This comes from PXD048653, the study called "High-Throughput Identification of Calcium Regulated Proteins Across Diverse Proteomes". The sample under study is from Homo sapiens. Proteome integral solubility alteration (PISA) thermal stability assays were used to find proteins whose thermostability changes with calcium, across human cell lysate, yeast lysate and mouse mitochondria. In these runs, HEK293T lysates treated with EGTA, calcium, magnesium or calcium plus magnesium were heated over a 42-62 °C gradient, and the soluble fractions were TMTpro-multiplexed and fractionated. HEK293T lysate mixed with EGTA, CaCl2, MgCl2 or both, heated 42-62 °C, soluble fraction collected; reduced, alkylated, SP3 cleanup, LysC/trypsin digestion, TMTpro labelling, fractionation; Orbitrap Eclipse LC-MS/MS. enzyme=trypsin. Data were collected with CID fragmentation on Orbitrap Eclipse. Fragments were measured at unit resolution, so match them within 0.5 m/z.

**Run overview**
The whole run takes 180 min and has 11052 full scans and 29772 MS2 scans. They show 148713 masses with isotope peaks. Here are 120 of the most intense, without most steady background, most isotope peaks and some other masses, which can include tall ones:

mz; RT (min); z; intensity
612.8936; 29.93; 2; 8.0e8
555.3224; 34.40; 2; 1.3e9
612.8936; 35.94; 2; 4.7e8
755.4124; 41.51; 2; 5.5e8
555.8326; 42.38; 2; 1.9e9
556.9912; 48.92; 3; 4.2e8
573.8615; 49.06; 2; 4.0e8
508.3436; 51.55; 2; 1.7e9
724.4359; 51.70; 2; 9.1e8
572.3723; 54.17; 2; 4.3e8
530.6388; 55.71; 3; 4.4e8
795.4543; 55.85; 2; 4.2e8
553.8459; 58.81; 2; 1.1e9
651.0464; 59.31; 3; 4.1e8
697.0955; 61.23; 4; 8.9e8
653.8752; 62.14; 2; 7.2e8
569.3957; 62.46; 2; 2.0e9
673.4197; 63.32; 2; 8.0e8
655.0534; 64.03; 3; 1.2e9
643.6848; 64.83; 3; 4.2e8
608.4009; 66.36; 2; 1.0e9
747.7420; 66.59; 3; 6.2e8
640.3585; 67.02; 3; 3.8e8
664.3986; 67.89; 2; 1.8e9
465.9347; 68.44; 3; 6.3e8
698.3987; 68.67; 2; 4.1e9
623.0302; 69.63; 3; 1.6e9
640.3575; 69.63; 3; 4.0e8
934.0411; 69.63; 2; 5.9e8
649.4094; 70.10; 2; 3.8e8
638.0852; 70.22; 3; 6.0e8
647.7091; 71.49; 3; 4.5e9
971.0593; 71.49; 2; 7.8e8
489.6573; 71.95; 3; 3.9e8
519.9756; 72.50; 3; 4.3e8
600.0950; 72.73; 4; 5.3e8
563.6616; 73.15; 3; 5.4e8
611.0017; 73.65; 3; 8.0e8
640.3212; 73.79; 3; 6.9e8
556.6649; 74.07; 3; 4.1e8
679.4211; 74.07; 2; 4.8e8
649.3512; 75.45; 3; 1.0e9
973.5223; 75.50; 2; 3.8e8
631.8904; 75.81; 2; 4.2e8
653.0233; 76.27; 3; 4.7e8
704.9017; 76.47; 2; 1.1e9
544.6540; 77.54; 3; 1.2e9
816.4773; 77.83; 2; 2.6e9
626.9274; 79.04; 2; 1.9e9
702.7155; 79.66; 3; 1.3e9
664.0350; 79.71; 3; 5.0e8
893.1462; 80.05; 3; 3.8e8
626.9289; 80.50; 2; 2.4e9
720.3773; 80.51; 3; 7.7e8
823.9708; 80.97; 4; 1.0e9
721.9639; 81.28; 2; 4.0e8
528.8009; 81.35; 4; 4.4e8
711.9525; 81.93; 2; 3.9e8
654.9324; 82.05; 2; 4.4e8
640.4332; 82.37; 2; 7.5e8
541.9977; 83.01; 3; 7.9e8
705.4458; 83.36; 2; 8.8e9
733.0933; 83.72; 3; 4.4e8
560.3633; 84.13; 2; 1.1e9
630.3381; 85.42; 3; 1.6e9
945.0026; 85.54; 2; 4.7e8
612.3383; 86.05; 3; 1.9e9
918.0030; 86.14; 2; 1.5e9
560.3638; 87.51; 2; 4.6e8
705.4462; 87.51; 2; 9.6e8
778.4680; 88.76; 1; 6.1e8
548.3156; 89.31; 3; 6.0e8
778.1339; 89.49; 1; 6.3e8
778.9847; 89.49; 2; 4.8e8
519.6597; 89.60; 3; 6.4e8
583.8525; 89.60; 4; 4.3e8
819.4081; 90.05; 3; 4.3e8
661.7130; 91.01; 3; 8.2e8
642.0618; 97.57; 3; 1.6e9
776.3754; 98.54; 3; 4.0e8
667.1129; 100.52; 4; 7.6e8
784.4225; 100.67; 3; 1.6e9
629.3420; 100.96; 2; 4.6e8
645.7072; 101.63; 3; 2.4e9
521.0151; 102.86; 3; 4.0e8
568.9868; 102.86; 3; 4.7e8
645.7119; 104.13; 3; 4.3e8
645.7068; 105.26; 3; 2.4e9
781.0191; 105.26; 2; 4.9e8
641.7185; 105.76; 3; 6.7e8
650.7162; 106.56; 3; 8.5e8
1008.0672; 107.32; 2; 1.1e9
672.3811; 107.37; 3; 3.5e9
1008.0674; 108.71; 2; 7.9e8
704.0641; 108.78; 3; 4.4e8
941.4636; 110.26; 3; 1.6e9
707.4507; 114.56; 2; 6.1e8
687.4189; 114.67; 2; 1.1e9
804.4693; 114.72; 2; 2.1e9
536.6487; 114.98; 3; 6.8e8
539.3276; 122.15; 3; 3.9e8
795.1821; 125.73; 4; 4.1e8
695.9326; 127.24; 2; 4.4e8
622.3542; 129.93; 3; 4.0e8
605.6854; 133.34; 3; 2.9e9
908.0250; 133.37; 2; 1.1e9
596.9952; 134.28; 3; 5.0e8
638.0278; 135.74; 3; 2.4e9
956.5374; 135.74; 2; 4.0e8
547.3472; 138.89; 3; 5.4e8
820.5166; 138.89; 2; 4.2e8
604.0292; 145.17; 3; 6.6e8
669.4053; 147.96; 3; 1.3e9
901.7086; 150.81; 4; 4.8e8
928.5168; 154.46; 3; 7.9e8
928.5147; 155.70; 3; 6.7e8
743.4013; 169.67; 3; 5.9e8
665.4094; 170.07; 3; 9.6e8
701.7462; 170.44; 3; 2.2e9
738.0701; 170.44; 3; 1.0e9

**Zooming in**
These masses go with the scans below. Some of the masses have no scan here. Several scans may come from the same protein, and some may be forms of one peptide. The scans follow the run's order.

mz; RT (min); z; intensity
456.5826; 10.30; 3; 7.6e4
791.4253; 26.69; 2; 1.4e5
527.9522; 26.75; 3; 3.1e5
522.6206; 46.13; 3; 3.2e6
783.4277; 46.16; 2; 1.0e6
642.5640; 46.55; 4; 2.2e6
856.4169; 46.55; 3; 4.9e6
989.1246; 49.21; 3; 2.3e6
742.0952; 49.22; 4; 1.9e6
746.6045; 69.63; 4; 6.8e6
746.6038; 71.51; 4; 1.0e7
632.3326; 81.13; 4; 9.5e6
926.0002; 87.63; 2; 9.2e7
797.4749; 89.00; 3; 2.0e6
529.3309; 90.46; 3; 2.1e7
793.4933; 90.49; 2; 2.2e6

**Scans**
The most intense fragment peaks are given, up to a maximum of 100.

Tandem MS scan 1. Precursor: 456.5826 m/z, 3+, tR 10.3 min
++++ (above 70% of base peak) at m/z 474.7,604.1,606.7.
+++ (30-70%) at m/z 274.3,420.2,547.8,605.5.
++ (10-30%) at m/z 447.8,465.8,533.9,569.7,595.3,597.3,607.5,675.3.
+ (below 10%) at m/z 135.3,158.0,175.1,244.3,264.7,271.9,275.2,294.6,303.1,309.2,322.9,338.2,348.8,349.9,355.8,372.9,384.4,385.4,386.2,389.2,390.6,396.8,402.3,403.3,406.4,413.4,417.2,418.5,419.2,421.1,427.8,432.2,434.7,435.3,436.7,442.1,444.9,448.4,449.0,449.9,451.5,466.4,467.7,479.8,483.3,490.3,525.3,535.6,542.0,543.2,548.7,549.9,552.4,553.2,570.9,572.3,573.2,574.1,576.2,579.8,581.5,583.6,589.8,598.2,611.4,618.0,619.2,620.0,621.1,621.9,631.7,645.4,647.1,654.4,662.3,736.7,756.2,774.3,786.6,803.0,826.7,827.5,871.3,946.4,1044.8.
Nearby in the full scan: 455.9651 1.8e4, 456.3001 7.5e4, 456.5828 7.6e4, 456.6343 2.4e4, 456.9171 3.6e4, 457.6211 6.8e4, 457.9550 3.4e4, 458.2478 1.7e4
Matched peaks: {"175.1": "y1", "274.3": "y2", "403.3": "y3", "420.2": "b1", "421.1": "b1 iso1", "465.8": "y8-H2O++", "474.7": "y8++", "547.8": "b7++", "597.3": "b8++", "605.5": "b3", "645.4": "b4-NH3", "662.3": "b4"}
Peptide call: [+304.2071]-DQGGFREVR
Confidence: 0.99
Source protein: Far upstream element-binding protein 1 (FUBP1, Q96AE4)

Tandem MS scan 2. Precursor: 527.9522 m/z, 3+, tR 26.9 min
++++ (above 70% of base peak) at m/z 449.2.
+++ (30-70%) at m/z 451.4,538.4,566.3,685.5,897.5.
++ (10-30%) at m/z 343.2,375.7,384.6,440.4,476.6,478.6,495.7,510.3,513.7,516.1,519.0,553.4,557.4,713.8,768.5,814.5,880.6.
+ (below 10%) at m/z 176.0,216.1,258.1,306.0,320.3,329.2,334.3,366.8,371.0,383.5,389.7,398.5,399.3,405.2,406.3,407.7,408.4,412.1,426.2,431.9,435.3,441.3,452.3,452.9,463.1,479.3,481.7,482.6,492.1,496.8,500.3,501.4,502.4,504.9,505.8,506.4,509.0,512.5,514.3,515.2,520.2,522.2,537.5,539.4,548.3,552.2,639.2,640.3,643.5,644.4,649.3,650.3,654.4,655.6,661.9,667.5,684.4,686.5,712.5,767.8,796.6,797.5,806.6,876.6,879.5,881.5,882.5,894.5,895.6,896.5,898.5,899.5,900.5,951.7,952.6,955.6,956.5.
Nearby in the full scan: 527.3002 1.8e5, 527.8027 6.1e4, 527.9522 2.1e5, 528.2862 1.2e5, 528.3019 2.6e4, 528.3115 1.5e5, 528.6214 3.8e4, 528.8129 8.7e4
Matched peaks: {"343.2": "y3++", "384.6": "b4++", "406.3": "b1", "407.7": "y4++", "440.4": "b5-H2O++", "449.2": "b5++", "451.4": "y1", "452.3": "y1 iso1", "538.4": "y2", "539.4": "y2 iso1", "553.4": "b2", "557.4": "b7-H2O++", "566.3": "b7++", "640.3": "b3", "667.5": "y3-H2O", "685.5": "y3", "686.5": "y3 iso1", "768.5": "b4", "814.5": "y4", "897.5": "b5", "898.5": "b5 iso1"}
Peptide call: [+304.2071]-TM[+15.9949]SQEFSK[+304.2071]
Confidence: 0.99
Source protein: E3 ubiquitin-protein ligase BRE1A (RNF20, Q5VTR2)

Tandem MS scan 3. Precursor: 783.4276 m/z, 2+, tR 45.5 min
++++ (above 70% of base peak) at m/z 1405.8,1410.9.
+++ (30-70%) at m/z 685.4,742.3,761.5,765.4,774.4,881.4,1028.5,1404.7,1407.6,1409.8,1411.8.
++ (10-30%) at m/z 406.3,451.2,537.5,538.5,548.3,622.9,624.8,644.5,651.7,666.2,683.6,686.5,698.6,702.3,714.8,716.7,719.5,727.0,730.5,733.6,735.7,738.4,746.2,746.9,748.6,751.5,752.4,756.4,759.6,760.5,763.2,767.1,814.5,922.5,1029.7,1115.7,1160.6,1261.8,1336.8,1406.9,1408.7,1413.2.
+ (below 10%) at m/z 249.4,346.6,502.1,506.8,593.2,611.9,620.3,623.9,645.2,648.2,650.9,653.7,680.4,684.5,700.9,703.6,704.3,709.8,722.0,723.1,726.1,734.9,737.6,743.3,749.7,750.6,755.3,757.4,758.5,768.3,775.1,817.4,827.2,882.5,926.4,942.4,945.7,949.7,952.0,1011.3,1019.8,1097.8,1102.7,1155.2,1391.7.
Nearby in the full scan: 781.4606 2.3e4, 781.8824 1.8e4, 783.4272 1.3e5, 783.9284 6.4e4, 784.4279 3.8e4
Against scan 2, the neutral mass is about 15.99 Da lighter. The peaks in common include scan 2's b1, y1, y3 and y4. Moved by the same mass: scan 2's b4 to 752.4, b5 to 881.4.
Matched peaks: {"406.3": "b1", "451.2": "y1", "685.4": "y3", "686.5": "y3 iso1", "752.4": "b4", "774.4": "parent-H2O++", "814.5": "y4", "881.4": "b5", "882.5": "b5 iso1", "942.4": "y5", "1028.5": "b6", "1115.7": "b7", "1160.6": "y7"}
Peptide call: [+304.2071]-TMSQEFSK[+304.2071]
Confidence: 0.99
Source protein: E3 ubiquitin-protein ligase BRE1A (RNF20, Q5VTR2)

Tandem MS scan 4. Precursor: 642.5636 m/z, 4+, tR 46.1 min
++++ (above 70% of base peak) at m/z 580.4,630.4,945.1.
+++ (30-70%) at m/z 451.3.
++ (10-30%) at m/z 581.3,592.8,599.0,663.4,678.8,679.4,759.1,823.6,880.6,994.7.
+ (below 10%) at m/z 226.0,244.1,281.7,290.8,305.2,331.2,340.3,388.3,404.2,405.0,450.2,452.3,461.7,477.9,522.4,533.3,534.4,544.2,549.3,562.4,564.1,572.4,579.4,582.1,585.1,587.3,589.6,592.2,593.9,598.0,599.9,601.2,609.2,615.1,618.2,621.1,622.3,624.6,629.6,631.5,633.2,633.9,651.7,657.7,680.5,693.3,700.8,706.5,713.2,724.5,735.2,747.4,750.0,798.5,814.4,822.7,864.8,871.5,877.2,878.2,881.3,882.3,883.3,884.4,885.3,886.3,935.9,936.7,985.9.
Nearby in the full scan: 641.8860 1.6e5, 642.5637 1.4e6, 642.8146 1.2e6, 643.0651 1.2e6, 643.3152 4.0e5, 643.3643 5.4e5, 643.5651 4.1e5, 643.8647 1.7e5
Matched peaks: {"290.8": "y2++", "340.3": "y3++", "451.3": "y1", "452.3": "y1 iso1", "477.9": "b5++", "534.4": "b6++", "562.4": "y2-H2O", "579.4": "b2-NH3", "580.4": "y2", "581.3": "y2 iso1", "599.0": "b7++", "678.8": "b8++", "679.4": "y3", "680.5": "y3 iso1", "759.1": "b9++", "823.6": "b10++", "880.6": "b11++", "945.1": "b12++", "994.7": "b13++"}
Peptide call: [+304.2071]-QYSDRLEC[+57.0215]C[+57.0215]ENEVEK[+304.2071]
Confidence: 0.99
Source protein: NEDD8 ultimate buster 1 (NUB1, Q9Y5A7)

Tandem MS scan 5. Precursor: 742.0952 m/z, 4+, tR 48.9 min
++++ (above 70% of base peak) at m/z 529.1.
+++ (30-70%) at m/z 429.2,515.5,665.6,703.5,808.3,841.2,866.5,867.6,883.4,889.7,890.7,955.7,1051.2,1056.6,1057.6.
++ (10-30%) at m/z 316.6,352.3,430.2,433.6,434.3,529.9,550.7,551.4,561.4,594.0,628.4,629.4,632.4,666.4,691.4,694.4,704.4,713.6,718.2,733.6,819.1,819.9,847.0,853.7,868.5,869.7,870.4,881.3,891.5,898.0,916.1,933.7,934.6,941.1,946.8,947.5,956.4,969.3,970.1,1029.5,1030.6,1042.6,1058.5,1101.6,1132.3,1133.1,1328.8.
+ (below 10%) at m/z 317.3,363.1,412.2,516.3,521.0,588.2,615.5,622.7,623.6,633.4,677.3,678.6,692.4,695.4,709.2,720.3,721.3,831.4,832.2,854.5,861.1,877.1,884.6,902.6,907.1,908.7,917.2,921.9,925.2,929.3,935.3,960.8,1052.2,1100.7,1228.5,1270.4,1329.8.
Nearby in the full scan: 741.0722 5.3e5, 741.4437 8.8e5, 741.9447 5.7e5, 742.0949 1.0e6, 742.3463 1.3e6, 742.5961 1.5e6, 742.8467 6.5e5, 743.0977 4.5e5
Matched peaks: {"412.2": "y4-NH3", "429.2": "y4", "430.2": "y4 iso1", "515.5": "b6++", "529.1": "y10++", "561.4": "b2", "622.7": "y12++", "632.4": "b3", "665.6": "b9++", "677.3": "y7-NH3", "694.4": "y7", "695.4": "y7 iso1", "703.5": "b4", "704.4": "b4 iso1", "819.1": "y15++", "831.4": "y8", "841.2": "b13-H3PO4++", "866.5": "b5", "867.6": "b5 iso1", "869.7": "y16++", "889.7": "b13++", "933.7": "y17++", "955.7": "b14++", "1029.5": "b6", "1056.6": "y10", "1100.7": "b7", "1132.3": "y20++", "1228.5": "b8"}
Peptide call: [+304.2071]-QQAAYYAQTS[+79.9663]PQGMPQHPPAPQGQ
Confidence: 0.95
Source protein: Far upstream element-binding protein 1 (FUBP1, Q96AE4)

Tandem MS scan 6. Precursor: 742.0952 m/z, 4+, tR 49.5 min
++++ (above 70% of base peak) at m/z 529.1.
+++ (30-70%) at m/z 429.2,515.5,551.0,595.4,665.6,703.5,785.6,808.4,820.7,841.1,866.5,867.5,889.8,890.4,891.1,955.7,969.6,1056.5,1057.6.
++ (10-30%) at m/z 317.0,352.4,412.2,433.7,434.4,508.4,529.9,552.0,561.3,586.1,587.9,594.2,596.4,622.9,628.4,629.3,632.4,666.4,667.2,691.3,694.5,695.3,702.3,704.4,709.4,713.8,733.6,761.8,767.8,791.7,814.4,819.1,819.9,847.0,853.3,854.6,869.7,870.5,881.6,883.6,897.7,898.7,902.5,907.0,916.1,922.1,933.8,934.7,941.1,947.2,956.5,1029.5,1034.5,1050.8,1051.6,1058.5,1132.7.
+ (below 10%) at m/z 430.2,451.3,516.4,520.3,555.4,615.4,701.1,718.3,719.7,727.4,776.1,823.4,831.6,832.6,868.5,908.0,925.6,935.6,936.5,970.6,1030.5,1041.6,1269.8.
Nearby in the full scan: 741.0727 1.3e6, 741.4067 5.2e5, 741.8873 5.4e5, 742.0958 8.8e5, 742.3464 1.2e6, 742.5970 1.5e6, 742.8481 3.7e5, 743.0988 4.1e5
The same precursor as scan 5. Shared peaks include that scan's y4, y7, y8, y10, y10++, y12++, y15++ and y16++.
Matched peaks: {"429.2": "y4", "430.2": "y4 iso1", "529.1": "y10++", "561.3": "b2", "615.4": "b3-NH3", "622.9": "y12++", "632.4": "b3", "694.5": "y7", "703.5": "b4", "704.4": "b4 iso1", "814.4": "y8-NH3", "819.1": "y15++", "820.7": "y16-H3PO4++", "831.6": "y8", "841.1": "b13-H3PO4++", "866.5": "b5", "869.7": "y16++", "889.8": "b13++", "955.7": "b14++", "1029.5": "b6", "1030.5": "b6 iso1", "1056.5": "y10"}
Peptide call: [+304.2071]-QQAAYYAQTS[+79.9663]PQGMPQHPPAPQGQ
Confidence: 0.90
Source protein: Far upstream element-binding protein 1 (FUBP1, Q96AE4)

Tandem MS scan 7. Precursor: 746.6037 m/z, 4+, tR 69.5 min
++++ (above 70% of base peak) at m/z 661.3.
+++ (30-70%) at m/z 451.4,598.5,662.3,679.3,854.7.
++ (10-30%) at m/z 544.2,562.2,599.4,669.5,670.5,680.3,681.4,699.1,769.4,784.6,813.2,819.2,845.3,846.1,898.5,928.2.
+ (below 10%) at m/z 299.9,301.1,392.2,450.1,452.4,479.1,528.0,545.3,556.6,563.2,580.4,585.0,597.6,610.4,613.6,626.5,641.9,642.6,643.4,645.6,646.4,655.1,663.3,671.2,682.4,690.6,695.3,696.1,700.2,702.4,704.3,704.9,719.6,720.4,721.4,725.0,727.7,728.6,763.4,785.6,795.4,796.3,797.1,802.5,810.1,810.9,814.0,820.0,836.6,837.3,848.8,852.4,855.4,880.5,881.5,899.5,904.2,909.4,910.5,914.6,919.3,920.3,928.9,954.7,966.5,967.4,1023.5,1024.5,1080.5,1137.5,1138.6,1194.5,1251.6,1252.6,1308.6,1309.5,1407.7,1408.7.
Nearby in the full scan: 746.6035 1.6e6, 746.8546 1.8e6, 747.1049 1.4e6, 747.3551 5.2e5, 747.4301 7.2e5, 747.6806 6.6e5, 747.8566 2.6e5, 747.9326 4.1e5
Matched peaks: {"392.2": "b3", "451.4": "y1", "452.4": "y1 iso1", "479.1": "b4", "562.2": "b5-H2O", "563.2": "b5-H2O iso1", "598.5": "y2", "599.4": "y2 iso1", "613.6": "y10++", "641.9": "y11++", "661.3": "b6-H2O", "662.3": "b6-H2O iso1", "669.5": "y3", "670.5": "y12++", "679.3": "b6", "680.3": "b6 iso1", "699.1": "y13++", "784.6": "y16++ or y4", "813.2": "y17++", "855.4": "b8-H2O", "881.5": "y5-NH3", "898.5": "y5", "928.2": "b23-H2O++"}
Peptide call: [+42.0106]-ADYSTVPPPSSGSAGGGGGGGGGGGVNDAFK[+304.2071]
Confidence: 0.99
Source protein: Far upstream element-binding protein 1 (FUBP1, Q96AE4)

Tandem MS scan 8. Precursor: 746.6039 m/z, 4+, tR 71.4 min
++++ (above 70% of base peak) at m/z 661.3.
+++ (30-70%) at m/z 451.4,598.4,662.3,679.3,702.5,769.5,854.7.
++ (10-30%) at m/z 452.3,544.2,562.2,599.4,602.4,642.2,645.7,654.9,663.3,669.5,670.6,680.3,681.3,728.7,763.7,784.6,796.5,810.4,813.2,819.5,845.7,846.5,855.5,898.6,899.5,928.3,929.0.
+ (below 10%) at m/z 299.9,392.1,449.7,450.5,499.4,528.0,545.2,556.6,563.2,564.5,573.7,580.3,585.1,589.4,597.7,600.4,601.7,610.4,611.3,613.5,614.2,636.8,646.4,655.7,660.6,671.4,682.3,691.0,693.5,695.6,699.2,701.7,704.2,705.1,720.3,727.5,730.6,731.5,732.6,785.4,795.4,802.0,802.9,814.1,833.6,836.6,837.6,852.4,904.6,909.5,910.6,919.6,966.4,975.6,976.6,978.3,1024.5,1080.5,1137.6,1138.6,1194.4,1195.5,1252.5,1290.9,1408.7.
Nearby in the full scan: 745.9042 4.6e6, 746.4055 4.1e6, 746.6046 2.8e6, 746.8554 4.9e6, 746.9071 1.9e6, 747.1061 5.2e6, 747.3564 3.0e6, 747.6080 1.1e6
Same precursor as scan 7, but 2 min later. Recurring here: that scan's y1, y2, y3, y5, y11++, y12++, y13++ and y17++.
Matched peaks: {"392.1": "b3", "451.4": "y1", "452.3": "y1 iso1", "562.2": "b5-H2O", "580.3": "b5", "598.4": "y2", "599.4": "y2 iso1", "642.2": "y11++", "661.3": "b6-H2O", "669.5": "y3", "670.6": "y12++", "679.3": "b6", "699.2": "y13++", "784.6": "y4 or y16++", "813.2": "y17++", "898.6": "y5"}
Peptide call: [+42.0106]-ADYSTVPPPSSGSAGGGGGGGGGGGVNDAFK[+304.2071]
Confidence: 0.99
Source protein: Far upstream element-binding protein 1 (FUBP1, Q96AE4)

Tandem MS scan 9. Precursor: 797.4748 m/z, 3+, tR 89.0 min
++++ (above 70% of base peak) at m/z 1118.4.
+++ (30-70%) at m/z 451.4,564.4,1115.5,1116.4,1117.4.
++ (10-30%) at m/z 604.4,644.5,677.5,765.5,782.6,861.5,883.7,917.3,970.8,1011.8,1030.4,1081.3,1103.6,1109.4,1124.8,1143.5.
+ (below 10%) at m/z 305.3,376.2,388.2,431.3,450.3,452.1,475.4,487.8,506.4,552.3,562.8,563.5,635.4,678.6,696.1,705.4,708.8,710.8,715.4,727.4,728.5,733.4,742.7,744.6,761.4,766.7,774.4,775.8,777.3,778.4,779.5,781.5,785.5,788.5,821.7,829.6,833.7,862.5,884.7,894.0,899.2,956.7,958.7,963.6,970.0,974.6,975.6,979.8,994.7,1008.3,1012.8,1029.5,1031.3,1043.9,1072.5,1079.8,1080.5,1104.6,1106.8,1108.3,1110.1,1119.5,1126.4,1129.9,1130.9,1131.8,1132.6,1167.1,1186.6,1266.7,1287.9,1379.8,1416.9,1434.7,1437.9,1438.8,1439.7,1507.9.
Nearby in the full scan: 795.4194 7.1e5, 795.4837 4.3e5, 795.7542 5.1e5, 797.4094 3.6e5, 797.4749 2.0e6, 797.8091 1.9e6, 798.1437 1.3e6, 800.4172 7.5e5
Matched peaks: {"376.2": "b1", "451.4": "y1", "475.4": "b2", "552.3": "b7++", "604.4": "b3", "644.5": "y5++", "708.8": "y6++", "715.4": "b4-H2O", "733.4": "b4", "765.5": "y7++", "829.6": "y8++", "861.5": "b5", "862.5": "b5 iso1", "883.7": "y2", "884.7": "y2 iso1", "894.0": "y9++", "958.7": "y10++", "970.8": "b11++", "974.6": "b6", "975.6": "b6 iso1", "994.7": "y3-NH3", "1008.3": "y11++", "1011.8": "y3", "1012.8": "y3 iso1", "1103.6": "b7", "1104.6": "b7 iso1", "1106.8": "y4-H2O", "1124.8": "y4", "1266.7": "b8", "1287.9": "y5", "1379.8": "b9", "1416.9": "y6", "1507.9": "b10"}
Peptide call: [+304.2071]-AVEEQIEYLQK[+304.2071]K[+304.2071]
Confidence: 0.99
Source protein: E3 ubiquitin-protein ligase BRE1A (RNF20, Q5VTR2)

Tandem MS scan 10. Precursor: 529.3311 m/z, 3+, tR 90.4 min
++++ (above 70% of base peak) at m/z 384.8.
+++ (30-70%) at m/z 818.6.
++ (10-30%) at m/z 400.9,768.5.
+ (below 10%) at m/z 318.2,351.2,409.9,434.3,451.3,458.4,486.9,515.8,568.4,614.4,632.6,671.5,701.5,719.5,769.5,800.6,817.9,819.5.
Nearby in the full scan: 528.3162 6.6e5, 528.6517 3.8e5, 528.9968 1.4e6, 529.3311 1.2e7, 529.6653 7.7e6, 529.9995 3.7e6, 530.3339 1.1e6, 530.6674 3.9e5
Matched peaks: {"351.2": "b4-H2O++", "384.8": "y4++", "400.9": "b5-H2O++", "409.9": "b5++", "451.3": "y1", "458.4": "b6++", "568.4": "b8++", "632.6": "b3", "671.5": "y3", "701.5": "b4-H2O", "719.5": "b4", "768.5": "y4", "769.5": "y4 iso1", "818.6": "b5", "819.5": "b5 iso1"}
Peptide call: [+304.2071]-TLLSVPGYK[+304.2071]
Confidence: 0.99
Source protein: Valine--tRNA ligase (VARS1, P26640)

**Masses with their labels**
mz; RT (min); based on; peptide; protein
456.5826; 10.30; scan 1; [+304.2071]-DQGGFREVR; FUBP1
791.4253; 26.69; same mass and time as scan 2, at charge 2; [+304.2071]-TM[+15.9949]SQEFSK[+304.2071]; RNF20
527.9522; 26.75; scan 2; [+304.2071]-TM[+15.9949]SQEFSK[+304.2071]; RNF20
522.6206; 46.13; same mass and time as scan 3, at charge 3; [+304.2071]-TMSQEFSK[+304.2071]; RNF20
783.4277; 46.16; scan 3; [+304.2071]-TMSQEFSK[+304.2071]; RNF20
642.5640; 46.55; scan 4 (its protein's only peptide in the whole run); [+304.2071]-QYSDRLEC[+57.0215]C[+57.0215]ENEVEK[+304.2071]; NUB1 (rests on one peptide)
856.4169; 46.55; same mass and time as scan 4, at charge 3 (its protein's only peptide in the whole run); [+304.2071]-QYSDRLEC[+57.0215]C[+57.0215]ENEVEK[+304.2071]; NUB1 (rests on one peptide)
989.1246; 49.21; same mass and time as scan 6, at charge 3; [+304.2071]-QQAAYYAQTS[+79.9663]PQGMPQHPPAPQGQ; FUBP1
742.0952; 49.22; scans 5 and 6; [+304.2071]-QQAAYYAQTS[+79.9663]PQGMPQHPPAPQGQ; FUBP1
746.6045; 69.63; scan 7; [+42.0106]-ADYSTVPPPSSGSAGGGGGGGGGGGVNDAFK[+304.2071]; FUBP1
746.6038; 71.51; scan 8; [+42.0106]-ADYSTVPPPSSGSAGGGGGGGGGGGVNDAFK[+304.2071]; FUBP1
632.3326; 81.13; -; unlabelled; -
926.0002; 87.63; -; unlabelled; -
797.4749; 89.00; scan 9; [+304.2071]-AVEEQIEYLQK[+304.2071]K[+304.2071]; RNF20
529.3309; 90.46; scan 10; [+304.2071]-TLLSVPGYK[+304.2071]; VARS1
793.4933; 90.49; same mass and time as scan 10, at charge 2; [+304.2071]-TLLSVPGYK[+304.2071]; VARS1

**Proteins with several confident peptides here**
- Scans 1, 5, 6, 7 and 8: 3 peptides of Far upstream element-binding protein 1 (FUBP1, Q96AE4). These scans cover residues 2-32, 257-265 and 621-644 of its 644 residues.
- Scans 2, 3 and 9: 2 peptides of E3 ubiquitin-protein ligase BRE1A (RNF20, Q5VTR2). These scans cover residues 245-252 and 706-717 of its 975 residues.